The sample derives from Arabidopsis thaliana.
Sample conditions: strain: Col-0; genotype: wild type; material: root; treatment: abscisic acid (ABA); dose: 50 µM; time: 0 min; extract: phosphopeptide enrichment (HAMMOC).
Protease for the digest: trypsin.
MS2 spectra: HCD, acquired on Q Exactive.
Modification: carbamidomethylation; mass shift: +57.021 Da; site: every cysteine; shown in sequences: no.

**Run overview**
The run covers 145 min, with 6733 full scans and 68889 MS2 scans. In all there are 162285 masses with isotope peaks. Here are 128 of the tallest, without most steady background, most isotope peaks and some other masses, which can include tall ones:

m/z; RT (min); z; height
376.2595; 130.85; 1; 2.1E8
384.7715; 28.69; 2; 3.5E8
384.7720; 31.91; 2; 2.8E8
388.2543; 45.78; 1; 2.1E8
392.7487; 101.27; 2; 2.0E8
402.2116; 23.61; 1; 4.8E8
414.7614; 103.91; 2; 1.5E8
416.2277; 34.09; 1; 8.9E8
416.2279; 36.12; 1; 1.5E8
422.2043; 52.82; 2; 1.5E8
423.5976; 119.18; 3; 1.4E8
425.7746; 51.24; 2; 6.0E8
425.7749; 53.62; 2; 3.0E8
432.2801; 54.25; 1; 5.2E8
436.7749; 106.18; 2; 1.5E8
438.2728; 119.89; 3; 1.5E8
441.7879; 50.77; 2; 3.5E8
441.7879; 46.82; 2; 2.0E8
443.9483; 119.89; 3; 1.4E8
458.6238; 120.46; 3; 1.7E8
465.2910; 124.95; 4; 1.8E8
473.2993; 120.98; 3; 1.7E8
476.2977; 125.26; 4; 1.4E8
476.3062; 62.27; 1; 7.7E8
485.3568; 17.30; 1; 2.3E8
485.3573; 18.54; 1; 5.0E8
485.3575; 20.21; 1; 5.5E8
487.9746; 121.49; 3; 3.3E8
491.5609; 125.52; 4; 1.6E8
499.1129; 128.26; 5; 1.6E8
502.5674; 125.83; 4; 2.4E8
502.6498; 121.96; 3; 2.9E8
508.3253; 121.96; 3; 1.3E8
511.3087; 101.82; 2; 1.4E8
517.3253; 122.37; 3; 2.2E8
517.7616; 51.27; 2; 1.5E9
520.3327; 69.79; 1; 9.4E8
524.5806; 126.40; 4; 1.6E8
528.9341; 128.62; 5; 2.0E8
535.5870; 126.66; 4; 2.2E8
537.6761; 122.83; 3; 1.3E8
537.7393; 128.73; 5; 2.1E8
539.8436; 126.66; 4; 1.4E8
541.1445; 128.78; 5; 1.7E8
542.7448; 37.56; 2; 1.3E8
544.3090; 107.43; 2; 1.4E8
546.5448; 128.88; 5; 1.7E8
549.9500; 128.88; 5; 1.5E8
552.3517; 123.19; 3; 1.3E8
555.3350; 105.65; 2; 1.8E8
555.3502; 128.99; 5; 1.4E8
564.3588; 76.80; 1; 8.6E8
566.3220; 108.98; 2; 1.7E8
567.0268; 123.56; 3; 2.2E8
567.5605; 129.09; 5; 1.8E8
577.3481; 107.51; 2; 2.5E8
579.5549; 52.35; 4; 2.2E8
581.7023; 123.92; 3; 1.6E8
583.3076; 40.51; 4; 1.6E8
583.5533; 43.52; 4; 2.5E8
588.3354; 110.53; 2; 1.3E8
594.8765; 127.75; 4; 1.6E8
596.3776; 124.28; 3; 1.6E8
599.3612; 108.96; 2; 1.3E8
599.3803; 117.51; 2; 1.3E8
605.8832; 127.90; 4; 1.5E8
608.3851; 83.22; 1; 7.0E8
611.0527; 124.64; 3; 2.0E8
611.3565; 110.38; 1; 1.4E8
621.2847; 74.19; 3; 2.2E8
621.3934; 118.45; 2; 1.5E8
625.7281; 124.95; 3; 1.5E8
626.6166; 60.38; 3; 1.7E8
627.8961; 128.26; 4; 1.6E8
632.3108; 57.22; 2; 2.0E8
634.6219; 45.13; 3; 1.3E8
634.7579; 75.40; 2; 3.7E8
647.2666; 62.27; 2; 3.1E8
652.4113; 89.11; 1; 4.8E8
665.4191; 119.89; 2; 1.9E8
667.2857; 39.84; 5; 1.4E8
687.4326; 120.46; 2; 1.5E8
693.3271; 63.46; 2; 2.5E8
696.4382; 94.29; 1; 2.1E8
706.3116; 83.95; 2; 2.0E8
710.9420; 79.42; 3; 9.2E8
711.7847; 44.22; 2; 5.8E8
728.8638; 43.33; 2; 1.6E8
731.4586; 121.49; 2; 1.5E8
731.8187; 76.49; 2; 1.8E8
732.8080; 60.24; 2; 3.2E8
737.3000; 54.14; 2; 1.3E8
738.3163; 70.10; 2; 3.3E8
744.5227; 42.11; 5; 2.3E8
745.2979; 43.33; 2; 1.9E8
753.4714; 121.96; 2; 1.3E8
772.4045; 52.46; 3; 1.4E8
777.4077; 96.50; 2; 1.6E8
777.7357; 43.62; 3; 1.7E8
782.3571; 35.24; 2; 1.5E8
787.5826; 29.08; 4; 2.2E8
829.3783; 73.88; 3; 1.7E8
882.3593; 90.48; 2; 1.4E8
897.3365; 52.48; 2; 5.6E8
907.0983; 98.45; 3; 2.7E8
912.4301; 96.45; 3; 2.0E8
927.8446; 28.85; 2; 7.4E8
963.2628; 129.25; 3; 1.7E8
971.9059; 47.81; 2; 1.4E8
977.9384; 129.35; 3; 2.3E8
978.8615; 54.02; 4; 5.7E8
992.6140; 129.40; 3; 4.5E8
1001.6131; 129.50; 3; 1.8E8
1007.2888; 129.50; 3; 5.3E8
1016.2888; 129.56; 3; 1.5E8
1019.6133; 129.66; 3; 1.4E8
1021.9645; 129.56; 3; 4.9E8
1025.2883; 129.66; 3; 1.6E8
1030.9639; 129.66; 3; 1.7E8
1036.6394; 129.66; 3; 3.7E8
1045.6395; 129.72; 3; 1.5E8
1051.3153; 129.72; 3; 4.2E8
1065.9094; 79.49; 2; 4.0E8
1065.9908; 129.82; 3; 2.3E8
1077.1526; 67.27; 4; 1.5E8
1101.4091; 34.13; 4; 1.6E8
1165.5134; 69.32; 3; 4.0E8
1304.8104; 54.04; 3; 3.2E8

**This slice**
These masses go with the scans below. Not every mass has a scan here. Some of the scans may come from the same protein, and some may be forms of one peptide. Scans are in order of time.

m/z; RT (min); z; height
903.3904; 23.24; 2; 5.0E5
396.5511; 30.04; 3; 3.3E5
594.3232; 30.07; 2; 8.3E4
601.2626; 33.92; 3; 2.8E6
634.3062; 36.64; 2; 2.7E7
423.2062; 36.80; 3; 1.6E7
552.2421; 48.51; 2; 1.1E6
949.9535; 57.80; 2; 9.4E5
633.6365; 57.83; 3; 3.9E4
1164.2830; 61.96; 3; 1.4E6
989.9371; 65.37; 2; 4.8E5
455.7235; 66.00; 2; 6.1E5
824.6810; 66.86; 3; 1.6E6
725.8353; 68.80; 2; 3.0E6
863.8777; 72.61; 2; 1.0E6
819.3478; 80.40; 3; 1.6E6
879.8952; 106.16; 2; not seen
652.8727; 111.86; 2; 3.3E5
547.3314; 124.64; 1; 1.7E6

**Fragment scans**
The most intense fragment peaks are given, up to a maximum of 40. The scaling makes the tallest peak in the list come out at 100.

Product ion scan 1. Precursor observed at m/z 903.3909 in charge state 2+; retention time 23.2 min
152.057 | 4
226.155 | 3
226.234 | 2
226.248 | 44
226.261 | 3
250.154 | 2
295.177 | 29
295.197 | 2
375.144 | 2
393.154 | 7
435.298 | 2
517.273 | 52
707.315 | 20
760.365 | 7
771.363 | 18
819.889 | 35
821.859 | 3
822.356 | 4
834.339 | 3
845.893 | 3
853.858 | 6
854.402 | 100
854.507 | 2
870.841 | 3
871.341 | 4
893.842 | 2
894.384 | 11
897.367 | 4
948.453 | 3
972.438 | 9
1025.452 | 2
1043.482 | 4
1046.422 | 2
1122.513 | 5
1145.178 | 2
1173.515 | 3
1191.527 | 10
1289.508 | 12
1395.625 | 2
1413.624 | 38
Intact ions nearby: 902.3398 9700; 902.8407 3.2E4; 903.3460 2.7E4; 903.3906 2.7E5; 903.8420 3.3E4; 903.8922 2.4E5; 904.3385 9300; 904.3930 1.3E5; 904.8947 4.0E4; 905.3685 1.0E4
Best hit: S[+79.9663]PKPGSEAPDQDPGSTR (90%)
From: Transcription factor TCP23 (TCP23, Q9LQF0)
Ion assignments: p-H3PO4++ at 854.402 | y5 at 517.273 | y14 at 1413.624 | y16++ at 819.889 | b3-H3PO4 at 295.177 | y14++ at 707.315 | y15++ at 771.363 | b12 at 1289.508 | p-H2O++ at 894.384 | b12-H3PO4 at 1191.527 | y9 at 972.438 | b3 at 393.154 | y7 at 760.365 | y10 at 1043.482 | b8 at 834.339 | PK internal at 226.155 | b10 at 1046.422 | y14-H2O at 1395.625 | b3-H2O at 375.144

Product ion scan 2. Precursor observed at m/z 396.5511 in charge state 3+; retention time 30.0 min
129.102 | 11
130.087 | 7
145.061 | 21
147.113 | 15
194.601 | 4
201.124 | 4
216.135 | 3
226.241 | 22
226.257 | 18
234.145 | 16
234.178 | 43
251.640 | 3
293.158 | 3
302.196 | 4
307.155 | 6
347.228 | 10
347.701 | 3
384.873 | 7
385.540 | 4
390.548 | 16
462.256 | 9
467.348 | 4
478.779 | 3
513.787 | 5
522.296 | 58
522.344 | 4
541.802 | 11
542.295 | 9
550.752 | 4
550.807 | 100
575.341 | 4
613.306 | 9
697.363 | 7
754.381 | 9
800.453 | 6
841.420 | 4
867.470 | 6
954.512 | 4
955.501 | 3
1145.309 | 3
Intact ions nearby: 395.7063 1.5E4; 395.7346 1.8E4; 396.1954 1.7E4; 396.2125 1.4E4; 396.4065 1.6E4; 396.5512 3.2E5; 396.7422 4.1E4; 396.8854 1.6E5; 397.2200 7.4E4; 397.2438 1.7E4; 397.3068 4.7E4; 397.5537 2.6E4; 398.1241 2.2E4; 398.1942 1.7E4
Best hit: SGSRPQLDLSK (99%)
From: Pantothenate kinase 2 (PANK2, Q8L5Y9)
Ion assignments: y10++ at 550.807 | y9++ at 522.296 | b2 at 145.061 | y2 at 234.145 | p-H2O+++ at 390.548 | y1 at 147.113 | y1-H2O at 129.102 | y10-H2O++ at 541.802 | y3 at 347.228 | y10-NH3++ at 542.295 | y4 at 462.256 | b6 at 613.306 | y1-NH3 at 130.087 | b6++ at 307.155 | y7 at 800.453 | y9-NH3++ at 513.787 | y5 at 575.341 | b8 at 841.420 | LS internal at 201.124 | b4++ at 194.601 | y2-H2O at 216.135 | y8++ at 478.779

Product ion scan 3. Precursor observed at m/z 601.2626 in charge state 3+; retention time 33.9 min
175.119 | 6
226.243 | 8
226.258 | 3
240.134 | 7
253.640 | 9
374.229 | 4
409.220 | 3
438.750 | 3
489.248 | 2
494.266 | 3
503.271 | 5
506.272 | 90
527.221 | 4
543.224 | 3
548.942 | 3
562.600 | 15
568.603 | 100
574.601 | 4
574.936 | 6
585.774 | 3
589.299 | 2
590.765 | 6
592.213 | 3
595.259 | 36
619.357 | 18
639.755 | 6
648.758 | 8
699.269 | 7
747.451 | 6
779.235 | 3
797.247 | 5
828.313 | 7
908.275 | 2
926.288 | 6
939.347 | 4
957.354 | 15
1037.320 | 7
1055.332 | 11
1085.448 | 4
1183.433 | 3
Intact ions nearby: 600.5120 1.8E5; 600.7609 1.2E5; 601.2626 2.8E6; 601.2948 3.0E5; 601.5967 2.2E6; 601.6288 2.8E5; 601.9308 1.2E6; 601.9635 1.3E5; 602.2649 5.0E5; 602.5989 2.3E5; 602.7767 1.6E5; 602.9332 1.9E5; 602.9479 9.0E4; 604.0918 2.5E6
Best hit: EDRGS[+79.9663]GDEEKIPAYR (99%)
From: Uncharacterized protein (AXX17_At2g39500, A0A178VYK0)
Ion assignments: p-H3PO4+++ at 568.603 | y4 at 506.272 | p-H2O+++ at 595.259 | y5 at 619.357 | b9-H3PO4 at 957.354 | b9 at 1055.332 | y4++ at 253.640 | b11++ at 648.758 | b7-H3PO4 at 699.269 | b8-H3PO4 at 828.313 | b9-H2O at 1037.320 | y1 at 175.119 | b11-H2O++ at 639.755 | y6 at 747.451 | b8 at 926.288 | b7 at 797.247 | y8++ at 503.271 | b10-H3PO4 at 1085.448 | y6++ at 374.229 | b5-H3PO4 at 527.221 | y8-H2O++ at 494.266 | b10-H3PO4++ at 543.224 | b7-H2O at 779.235 | b10 at 1183.433 | b10++ at 592.213 | y3 at 409.220 | y7++ at 438.750 | b8-H2O at 908.275 | y10++ at 589.299 | y4-NH3 at 489.248

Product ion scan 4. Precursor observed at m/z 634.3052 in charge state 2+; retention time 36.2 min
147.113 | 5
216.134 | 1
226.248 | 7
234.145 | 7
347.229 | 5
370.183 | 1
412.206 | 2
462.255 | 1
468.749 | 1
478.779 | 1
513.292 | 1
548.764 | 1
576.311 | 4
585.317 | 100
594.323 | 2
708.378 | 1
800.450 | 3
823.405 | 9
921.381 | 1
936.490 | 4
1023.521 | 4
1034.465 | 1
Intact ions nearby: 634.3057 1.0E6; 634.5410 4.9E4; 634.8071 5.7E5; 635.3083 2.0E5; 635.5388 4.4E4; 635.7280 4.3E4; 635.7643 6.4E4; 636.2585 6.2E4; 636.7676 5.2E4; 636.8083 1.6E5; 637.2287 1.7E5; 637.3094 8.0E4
Relative to scan 2, this peptide measures about 79.96 Da heavier. The peaks in common include scan 2's y1, y2, y3, y4, y7 and y8++. Moved by the same mass: scan 2's b8 to 921.381.
Best hit: SGS[+79.9663]RPQLDLSK (80%); or S[+79.9663]GSRPQLDLSK (15%)
From: Pantothenate kinase 2 (PANK2, Q8L5Y9)
Ion assignments for the first candidate: p-H3PO4++ at 585.317 | b8-H3PO4 at 823.405 | y2 at 234.145 | y1 at 147.113 | y3 at 347.229 | b9-H3PO4 at 936.490 | b10-H3PO4 at 1023.521 | y7 at 800.450 | b8-H3PO4++ at 412.206 | b8 at 921.381 | b4-H3PO4 at 370.183 | y2-H2O at 216.134 | y4 at 462.255 | y9-H3PO4++ at 513.292 | y8++ at 478.779 | b9 at 1034.465 | b7-H3PO4 at 708.378 | b9-H3PO4++ at 468.749

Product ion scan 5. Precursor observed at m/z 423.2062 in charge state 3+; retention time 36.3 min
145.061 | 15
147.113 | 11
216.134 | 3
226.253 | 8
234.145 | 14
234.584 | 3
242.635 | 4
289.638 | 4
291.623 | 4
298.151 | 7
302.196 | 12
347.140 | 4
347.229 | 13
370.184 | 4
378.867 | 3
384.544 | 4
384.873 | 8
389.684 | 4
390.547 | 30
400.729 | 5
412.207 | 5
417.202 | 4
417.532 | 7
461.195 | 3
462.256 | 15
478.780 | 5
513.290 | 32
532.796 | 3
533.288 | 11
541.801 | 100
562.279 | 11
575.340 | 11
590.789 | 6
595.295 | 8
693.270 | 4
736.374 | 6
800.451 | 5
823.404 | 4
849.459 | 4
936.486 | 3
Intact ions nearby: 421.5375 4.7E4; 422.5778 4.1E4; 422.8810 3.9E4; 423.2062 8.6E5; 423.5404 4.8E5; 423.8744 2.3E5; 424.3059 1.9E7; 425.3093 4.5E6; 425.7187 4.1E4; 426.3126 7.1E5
Against scan 2, this peptide measures about 79.97 Da heavier. Recurring here: scan 2's b2, y1, y2, y3, y4, y5, y7 and y8++. Shifted by that mass, divided by the ion's charge: scan 2's b4++ to 234.584, b6 to 693.270, b6++ to 347.140, y9++ to 562.279, y10++ to 590.789.
Best hit: SGS[+79.9663]RPQLDLSK (99%)
From: Pantothenate kinase 2 (PANK2, Q8L5Y9)
Ion assignments: y10-H3PO4++ at 541.801 | y9-H3PO4++ at 513.290 | p-H3PO4+++ at 390.547 | y4 at 462.256 | b2 at 145.061 | y2 at 234.145 | y3 at 347.229 | y1 at 147.113 | y5 at 575.340 | y9++ at 562.279 | b6-H3PO4 at 595.295 | b6-H3PO4++ at 298.151 | p-NH3+++ at 417.532 | y10++ at 590.789 | y7++ at 400.729 | y8++ at 478.780 | b8-H3PO4++ at 412.207 | y7 at 800.451 | p-H2O+++ at 417.202 | b8-H3PO4 at 823.404 | b4-H3PO4 at 370.184 | b6++ at 347.140 | b6 at 693.270 | b4++ at 234.584 | b8++ at 461.195 | b9-H3PO4 at 936.486 | y2-H2O at 216.134

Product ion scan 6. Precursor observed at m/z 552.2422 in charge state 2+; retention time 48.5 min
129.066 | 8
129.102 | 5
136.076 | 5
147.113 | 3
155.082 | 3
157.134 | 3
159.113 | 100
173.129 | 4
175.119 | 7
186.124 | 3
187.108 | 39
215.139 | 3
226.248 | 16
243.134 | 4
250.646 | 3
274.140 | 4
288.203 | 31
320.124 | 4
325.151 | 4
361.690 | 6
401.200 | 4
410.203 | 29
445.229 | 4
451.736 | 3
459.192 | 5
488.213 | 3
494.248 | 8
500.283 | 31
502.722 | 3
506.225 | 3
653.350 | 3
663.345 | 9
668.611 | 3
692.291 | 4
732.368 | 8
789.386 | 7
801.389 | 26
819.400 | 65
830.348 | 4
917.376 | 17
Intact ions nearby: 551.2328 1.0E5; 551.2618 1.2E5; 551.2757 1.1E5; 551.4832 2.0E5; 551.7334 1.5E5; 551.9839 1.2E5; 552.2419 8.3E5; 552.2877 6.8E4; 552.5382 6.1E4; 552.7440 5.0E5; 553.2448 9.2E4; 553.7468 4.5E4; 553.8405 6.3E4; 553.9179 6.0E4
Best hit: SVSS[+79.9663]YPDLR (99%)
From: Hydroxyproline-rich glycoprotein family protein (At1g72790, A0A5S9WTU5)
Ion assignments: a2 at 159.113 | y7-H3PO4 at 819.400 | b2 at 187.108 | y2 at 288.203 | y4 at 500.283 | y7-H3PO4++ at 410.203 | y7 at 917.376 | y5 at 663.345 | y6-H3PO4 at 732.368 | y1 at 175.119 | y7++ at 459.192 | imm(Y) at 136.076 | b3 at 274.140 | y6 at 830.348 | b5-H3PO4 at 506.225 | y4++ at 250.646

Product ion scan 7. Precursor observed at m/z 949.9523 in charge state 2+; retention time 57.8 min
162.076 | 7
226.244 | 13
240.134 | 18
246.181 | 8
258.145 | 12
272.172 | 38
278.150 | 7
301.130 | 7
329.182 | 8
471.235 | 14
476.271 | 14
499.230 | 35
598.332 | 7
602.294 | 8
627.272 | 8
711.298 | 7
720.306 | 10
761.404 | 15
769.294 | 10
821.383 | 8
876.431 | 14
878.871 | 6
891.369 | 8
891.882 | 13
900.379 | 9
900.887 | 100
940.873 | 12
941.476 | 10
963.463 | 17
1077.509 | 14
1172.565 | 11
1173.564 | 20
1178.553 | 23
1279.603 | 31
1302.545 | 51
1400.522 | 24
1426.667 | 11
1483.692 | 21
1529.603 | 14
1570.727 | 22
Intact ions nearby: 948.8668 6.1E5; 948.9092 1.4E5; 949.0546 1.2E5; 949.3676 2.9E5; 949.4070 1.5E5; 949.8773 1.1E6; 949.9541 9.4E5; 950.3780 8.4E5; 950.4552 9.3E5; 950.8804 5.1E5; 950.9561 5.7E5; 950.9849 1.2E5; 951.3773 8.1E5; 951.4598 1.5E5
Best hit: GTVATGFSTNSDGEVTEVK (99%)
From: Monodehydroascorbate reductase 3 (MDAR3, Q9SR59)
Ion assignments: y11 at 1178.553 | y15 at 1570.727 | b3-H2O at 240.134 | y9 at 963.463 | y7 at 761.404 | y4 at 476.271 | y8 at 876.431 | y10 at 1077.509 | b3 at 258.145 | y16++ at 821.383 | b4 at 329.182 | y2 at 246.181

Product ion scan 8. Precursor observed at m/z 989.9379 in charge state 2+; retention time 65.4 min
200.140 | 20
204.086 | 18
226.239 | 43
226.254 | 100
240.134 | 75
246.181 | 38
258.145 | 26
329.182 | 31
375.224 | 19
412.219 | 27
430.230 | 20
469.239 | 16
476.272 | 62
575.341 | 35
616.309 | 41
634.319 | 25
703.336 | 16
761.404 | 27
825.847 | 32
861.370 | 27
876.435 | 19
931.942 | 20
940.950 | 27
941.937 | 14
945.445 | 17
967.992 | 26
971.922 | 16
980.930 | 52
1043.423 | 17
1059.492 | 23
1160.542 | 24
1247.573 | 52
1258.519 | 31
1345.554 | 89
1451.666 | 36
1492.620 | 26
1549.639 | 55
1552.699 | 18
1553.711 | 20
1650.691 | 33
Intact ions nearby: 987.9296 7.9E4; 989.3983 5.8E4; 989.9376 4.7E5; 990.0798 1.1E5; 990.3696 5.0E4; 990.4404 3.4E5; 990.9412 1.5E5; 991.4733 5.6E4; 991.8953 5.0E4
Compared with scan 7, this peptide measures about 79.97 Da heavier. Recurring here: scan 7's b3, b4, y2, y4, y7 and y8. Shifted by that mass, divided by the ion's charge: scan 7's y9 to 1043.423, y11 to 1258.519, y15 to 1650.691, y16++ to 861.370.
Best hit: GTVATGFSTNS[+79.9663]DGEVTEVK (99%)
From: Monodehydroascorbate reductase 3 (MDAR3, Q9SR59)
Ion assignments: y12 at 1345.554 | b3-H2O at 240.134 | y4 at 476.272 | y14 at 1549.639 | y12-H3PO4 at 1247.573 | p-H2O++ at 980.930 | b7-H2O at 616.309 | y2 at 246.181 | y14-H3PO4 at 1451.666 | y5 at 575.341 | y15 at 1650.691 | y15++ at 825.847 | y11 at 1258.519 | b4 at 329.182 | b5-H2O at 412.219 | p-H3PO4++ at 940.950 | y16++ at 861.370 | y7 at 761.404 | y13 at 1492.620 | b3 at 258.145 | b7 at 634.319 | y11-H3PO4 at 1160.542 | y10-H3PO4 at 1059.492 | b5 at 430.230 | y8 at 876.435 | y3 at 375.224 | y9 at 1043.423 | y9-H3PO4 at 945.445 | b6-H2O at 469.239 | b8-H2O at 703.336

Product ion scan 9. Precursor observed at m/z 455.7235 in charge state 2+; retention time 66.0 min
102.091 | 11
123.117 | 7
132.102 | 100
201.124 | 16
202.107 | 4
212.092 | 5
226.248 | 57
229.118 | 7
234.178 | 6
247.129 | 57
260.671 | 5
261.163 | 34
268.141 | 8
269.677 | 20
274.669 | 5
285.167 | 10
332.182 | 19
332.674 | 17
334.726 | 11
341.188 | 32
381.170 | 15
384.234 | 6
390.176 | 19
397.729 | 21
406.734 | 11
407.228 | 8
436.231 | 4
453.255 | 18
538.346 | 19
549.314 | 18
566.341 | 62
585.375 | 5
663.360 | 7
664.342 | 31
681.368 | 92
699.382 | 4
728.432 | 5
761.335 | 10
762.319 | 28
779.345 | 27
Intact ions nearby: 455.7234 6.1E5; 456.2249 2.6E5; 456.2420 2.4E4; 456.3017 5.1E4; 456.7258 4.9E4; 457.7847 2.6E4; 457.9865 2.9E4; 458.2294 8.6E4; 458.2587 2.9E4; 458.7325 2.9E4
Best hit: QRVS[+79.9663]IDL (90%)
From: Deaminated glutathione amidase, chloroplastic/cytosolic (NLP2, Q94JV5)
Ion assignments: y1 at 132.102 | b6-H3PO4 at 681.368 | b5-H3PO4 at 566.341 | y2 at 247.129 | b6-H3PO4++ at 341.188 | b6-NH3 at 762.319 | b6 at 779.345 | b6++ at 390.176 | b4-H3PO4 at 453.255 | b6-H2O++ at 381.170 | p-H3PO4++ at 406.734 | b2 at 285.167 | b6-H2O at 761.335 | b2-NH3 at 268.141 | y2-H2O at 229.118 | b3 at 384.234

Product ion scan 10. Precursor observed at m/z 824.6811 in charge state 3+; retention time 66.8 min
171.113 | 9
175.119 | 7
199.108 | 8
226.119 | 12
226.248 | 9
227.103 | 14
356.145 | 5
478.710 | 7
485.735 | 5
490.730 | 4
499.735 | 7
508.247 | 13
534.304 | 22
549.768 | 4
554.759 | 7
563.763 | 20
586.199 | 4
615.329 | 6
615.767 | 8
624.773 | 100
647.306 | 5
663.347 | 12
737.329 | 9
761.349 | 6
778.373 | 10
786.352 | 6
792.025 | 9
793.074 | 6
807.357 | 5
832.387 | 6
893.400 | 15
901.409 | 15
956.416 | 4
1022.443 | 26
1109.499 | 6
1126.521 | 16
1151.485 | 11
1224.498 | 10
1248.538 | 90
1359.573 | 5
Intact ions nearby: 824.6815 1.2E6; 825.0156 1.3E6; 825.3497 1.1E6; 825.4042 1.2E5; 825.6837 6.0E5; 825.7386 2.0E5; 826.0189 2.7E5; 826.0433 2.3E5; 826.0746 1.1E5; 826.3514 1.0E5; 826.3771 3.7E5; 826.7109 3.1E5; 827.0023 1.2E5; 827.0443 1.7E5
Best hit: VATM[+15.9949]DLNAS[+79.9663]PQPEEDDEPYVR (99%)
From: mRNA guanylyltransferase (At3g09100, F4IYM6)
Ion assignments: y10++ at 624.773 | y10 at 1248.538 | y8 at 1022.443 | y4 at 534.304 | b11-H3PO4 at 1126.521 | y7 at 893.400 | b9-H3PO4 at 901.409 | PE internal at 227.103 | y5 at 663.347 | PQ internal at 226.119 | y9 at 1151.485 | b11 at 1224.498 | y6 at 778.373 | y12++ at 737.329 | p-H3PO4+++ at 792.025 | b2 at 171.113 | PE-CO internal at 199.108 | y10-H2O++ at 615.767 | y1 at 175.119 | b7 at 761.349 | b8 at 832.387 | PEE internal at 356.145 | y11-NH3 at 1359.573 | y14-H3PO4++ at 807.357 | b6 at 647.306 | PEEDD internal at 586.199

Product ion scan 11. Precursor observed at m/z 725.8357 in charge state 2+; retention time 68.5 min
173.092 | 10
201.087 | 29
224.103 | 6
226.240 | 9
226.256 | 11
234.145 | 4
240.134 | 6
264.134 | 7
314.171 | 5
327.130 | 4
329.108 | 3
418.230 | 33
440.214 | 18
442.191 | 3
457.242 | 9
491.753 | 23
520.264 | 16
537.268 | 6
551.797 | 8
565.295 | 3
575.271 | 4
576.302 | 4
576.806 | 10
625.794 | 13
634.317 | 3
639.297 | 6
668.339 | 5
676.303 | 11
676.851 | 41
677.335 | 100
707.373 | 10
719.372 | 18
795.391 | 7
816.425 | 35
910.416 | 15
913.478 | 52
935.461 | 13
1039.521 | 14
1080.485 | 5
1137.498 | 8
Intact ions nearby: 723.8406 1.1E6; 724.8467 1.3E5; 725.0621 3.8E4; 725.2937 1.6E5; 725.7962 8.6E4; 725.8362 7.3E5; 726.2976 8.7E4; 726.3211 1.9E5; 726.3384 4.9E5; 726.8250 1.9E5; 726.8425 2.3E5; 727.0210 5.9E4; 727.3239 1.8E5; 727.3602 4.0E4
Best hit: AELGS[+79.9663]PPPGFPSSK (99%)
From: UDP-glycosyltransferase 79B4 (UGT79B4, Q9LJA6)
Ion assignments: y9 at 913.478 | p-H3PO4++ at 676.851 | y8 at 816.425 | y4 at 418.230 | b2 at 201.087 | y10-H3PO4++ at 491.753 | b5-H3PO4 at 440.214 | y7 at 719.372 | y11-H3PO4++ at 520.264 | y11-H3PO4 at 1039.521 | y12++ at 625.794 | b10-H3PO4 at 935.461 | y12-H3PO4++ at 576.806 | a2 at 173.092 | y9++ at 457.242 | y11 at 1137.498 | b6-H3PO4 at 537.268 | y10 at 1080.485 | b3 at 314.171 | y2 at 234.145 | y5 at 565.295 | b7-H3PO4 at 634.317

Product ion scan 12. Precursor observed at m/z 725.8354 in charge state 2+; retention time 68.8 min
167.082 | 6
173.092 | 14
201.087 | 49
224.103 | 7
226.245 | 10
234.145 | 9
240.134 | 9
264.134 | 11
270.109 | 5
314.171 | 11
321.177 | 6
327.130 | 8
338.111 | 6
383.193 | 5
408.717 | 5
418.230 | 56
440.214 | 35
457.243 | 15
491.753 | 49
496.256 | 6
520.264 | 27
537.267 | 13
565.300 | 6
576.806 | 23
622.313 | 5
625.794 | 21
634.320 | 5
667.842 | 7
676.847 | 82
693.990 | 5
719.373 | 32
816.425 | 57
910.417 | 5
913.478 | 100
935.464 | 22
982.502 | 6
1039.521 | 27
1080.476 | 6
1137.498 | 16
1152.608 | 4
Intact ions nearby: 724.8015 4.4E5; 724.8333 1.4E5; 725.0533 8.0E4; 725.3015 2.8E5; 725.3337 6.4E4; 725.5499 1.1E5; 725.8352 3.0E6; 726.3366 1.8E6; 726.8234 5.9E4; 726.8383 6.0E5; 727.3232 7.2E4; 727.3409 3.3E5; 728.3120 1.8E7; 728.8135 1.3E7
Same precursor as scan 11 and at about the same time. The peaks in common include scan 11's y5, y7, y8, y9, y9++, y10, y11 and y12++.
Best hit: AELGS[+79.9663]PPPGFPSSK (99%)
From: UDP-glycosyltransferase 79B4 (UGT79B4, Q9LJA6)
Ion assignments: y9 at 913.478 | p-H3PO4++ at 676.847 | y8 at 816.425 | y4 at 418.230 | b2 at 201.087 | y10-H3PO4++ at 491.753 | b5-H3PO4 at 440.214 | y7 at 719.373 | y11-H3PO4 at 1039.521 | y11-H3PO4++ at 520.264 | y12-H3PO4++ at 576.806 | b10-H3PO4 at 935.464 | y12++ at 625.794 | y11 at 1137.498 | y9++ at 457.243 | a2 at 173.092 | b6-H3PO4 at 537.267 | b3 at 314.171 | y2 at 234.145 | y10-H3PO4 at 982.502 | y10 at 1080.476 | PPPGF internal at 496.256 | y5 at 565.300 | LGS[+79.9663] internal at 338.111 | y3 at 321.177 | y8++ at 408.717 | b7-H3PO4 at 634.320 | y12-H3PO4 at 1152.608

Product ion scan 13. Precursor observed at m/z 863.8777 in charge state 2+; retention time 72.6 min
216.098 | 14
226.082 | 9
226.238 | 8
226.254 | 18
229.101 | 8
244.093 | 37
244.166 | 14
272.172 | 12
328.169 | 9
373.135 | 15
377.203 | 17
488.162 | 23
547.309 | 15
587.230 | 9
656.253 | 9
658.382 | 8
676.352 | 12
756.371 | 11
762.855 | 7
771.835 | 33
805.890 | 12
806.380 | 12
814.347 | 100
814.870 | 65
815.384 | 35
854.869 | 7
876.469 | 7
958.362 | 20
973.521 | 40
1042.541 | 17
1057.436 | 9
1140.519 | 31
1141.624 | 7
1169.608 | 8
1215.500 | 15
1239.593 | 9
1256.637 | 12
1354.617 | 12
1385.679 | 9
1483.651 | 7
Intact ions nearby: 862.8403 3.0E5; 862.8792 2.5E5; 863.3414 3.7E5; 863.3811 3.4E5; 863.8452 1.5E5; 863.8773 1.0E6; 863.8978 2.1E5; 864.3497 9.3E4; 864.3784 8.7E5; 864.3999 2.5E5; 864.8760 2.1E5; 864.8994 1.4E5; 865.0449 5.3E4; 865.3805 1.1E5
Best hit: NEEDVS[+79.9663]PSLEGLTEK (99%)
From: Probable steroid-binding protein 3 (MP3, Q9SK39)
Ion assignments: y9 at 973.521 | b2 at 244.093 | y10 at 1140.519 | b4 at 488.162 | y10-H3PO4 at 1042.541 | y3 at 377.203 | y5 at 547.309 | b3 at 373.135 | a2 at 216.098 | y12-H3PO4 at 1256.637 | y12 at 1354.617 | y6 at 676.352 | b2-H2O at 226.082 | y13-H3PO4 at 1385.679 | y11 at 1239.593 | b5 at 587.230 | b6-H3PO4 at 656.253 | y8 at 876.469 | p-H2O++ at 854.869 | y13 at 1483.651

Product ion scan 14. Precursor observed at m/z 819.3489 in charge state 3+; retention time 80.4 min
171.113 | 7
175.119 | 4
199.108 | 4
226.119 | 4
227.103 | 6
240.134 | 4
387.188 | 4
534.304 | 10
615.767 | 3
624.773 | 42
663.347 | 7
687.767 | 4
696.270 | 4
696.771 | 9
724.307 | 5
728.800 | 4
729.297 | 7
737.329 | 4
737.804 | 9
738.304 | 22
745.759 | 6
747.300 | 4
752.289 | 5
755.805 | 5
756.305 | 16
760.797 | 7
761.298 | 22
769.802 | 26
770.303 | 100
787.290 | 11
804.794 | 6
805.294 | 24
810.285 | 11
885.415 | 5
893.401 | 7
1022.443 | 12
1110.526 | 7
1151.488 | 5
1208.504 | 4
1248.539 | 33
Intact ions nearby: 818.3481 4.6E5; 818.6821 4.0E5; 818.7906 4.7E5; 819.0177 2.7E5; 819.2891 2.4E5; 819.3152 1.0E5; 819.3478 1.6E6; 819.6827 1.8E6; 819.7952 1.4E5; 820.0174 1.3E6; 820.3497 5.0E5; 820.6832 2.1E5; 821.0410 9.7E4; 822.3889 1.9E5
Compared with scan 10, the neutral mass is about 16.00 Da lighter. Recurring here: that scan's y4, y5, y7, y8, y9, y10, y10++ and y12++. Shifted by that mass: scan 10's b11 to 1208.504.
Best hit: VATMDLNAS[+79.9663]PQPEEDDEPYVR (85%)
From: mRNA guanylyltransferase (At3g09100, F4IYM6)
Ion assignments: y10++ at 624.773 | y10 at 1248.539 | y8 at 1022.443 | y4 at 534.304 | b2 at 171.113 | b11-H3PO4 at 1110.526 | y5 at 663.347 | y7 at 893.401 | b9-H3PO4 at 885.415 | y9 at 1151.488 | b11 at 1208.504 | y12++ at 737.329 | y1 at 175.119 | y10-H2O++ at 615.767

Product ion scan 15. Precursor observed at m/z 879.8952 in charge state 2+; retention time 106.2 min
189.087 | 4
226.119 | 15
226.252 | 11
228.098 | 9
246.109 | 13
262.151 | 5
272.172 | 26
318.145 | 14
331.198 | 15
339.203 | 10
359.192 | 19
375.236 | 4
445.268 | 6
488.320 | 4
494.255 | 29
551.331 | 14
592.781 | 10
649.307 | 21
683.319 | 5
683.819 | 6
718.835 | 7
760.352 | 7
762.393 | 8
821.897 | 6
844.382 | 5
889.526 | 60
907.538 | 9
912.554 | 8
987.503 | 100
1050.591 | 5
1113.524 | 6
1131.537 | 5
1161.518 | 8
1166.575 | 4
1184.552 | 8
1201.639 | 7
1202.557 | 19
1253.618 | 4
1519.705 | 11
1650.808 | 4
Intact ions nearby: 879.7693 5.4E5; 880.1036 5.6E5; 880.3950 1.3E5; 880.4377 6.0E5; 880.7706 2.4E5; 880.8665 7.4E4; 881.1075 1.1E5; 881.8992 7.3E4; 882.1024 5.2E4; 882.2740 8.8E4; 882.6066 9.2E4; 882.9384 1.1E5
Best hit: SSDTDSSS[+79.9663]PVDLLLSR (65%); or SSDTDSS[+79.9663]SPVDLLLSR (20%)
From: Uncharacterized protein T31B5_60 (T31B5_60, Q9LYV2)
Ion assignments for the first candidate: y8 at 912.554 | y2 at 262.151 | y10 at 1166.575 | y3 at 375.236 | y4 at 488.320 | y11 at 1253.618

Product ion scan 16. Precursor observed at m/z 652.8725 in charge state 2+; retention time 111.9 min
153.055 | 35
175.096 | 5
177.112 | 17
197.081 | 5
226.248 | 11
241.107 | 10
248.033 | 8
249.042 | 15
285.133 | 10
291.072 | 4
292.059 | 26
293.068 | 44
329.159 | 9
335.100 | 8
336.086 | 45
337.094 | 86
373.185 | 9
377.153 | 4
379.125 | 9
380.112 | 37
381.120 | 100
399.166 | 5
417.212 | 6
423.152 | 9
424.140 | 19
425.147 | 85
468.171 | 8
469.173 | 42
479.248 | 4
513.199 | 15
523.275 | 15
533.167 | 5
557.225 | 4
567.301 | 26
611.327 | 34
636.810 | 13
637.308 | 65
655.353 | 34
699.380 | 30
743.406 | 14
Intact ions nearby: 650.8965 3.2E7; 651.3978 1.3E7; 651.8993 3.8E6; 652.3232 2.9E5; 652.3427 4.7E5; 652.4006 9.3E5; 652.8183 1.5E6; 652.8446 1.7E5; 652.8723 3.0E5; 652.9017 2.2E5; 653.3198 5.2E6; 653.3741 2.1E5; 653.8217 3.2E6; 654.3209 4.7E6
Best hit: no confident match

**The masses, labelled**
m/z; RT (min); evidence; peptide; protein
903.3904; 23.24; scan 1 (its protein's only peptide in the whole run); S[+79.9663]PKPGSEAPDQDPGSTR; TCP23 (rests on one peptide)
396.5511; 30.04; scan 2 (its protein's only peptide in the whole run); SGSRPQLDLSK; PANK2 (rests on one peptide)
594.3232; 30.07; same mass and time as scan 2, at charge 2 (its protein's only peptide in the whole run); SGSRPQLDLSK; PANK2 (rests on one peptide)
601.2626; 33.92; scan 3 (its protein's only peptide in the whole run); EDRGS[+79.9663]GDEEKIPAYR; Uncharacterized protein (A0A178VYK0) (rests on one peptide)
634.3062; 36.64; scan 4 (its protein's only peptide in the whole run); SGS[+79.9663]RPQLDLSK (site uncertain); PANK2 (rests on one peptide)
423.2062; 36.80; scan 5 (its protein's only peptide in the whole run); SGS[+79.9663]RPQLDLSK; PANK2 (rests on one peptide)
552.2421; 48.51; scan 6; SVSS[+79.9663]YPDLR; Hydroxyproline-rich glycoprotein family protein (A0A5S9WTU5)
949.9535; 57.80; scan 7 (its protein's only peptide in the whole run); GTVATGFSTNSDGEVTEVK; MDAR3 (rests on one peptide)
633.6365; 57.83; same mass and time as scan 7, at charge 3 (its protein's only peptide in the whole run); GTVATGFSTNSDGEVTEVK; MDAR3 (rests on one peptide)
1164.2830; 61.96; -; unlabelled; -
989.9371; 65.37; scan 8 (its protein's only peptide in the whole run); GTVATGFSTNS[+79.9663]DGEVTEVK; MDAR3 (rests on one peptide)
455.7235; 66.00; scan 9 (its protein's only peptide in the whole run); QRVS[+79.9663]IDL; NLP2 (rests on one peptide)
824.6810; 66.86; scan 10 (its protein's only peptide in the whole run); VATM[+15.9949]DLNAS[+79.9663]PQPEEDDEPYVR; mRNA guanylyltransferase (F4IYM6) (rests on one peptide)
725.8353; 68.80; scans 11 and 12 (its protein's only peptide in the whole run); AELGS[+79.9663]PPPGFPSSK; UGT79B4 (rests on one peptide)
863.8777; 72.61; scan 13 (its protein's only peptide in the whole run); NEEDVS[+79.9663]PSLEGLTEK; MP3 (rests on one peptide)
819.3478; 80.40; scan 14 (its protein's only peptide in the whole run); VATMDLNAS[+79.9663]PQPEEDDEPYVR; mRNA guanylyltransferase (F4IYM6) (rests on one peptide)
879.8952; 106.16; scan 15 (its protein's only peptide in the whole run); SSDTDSSS[+79.9663]PVDLLLSR (site uncertain); Uncharacterized protein T31B5_60 (Q9LYV2) (rests on one peptide)
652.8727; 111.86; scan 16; unlabelled; -
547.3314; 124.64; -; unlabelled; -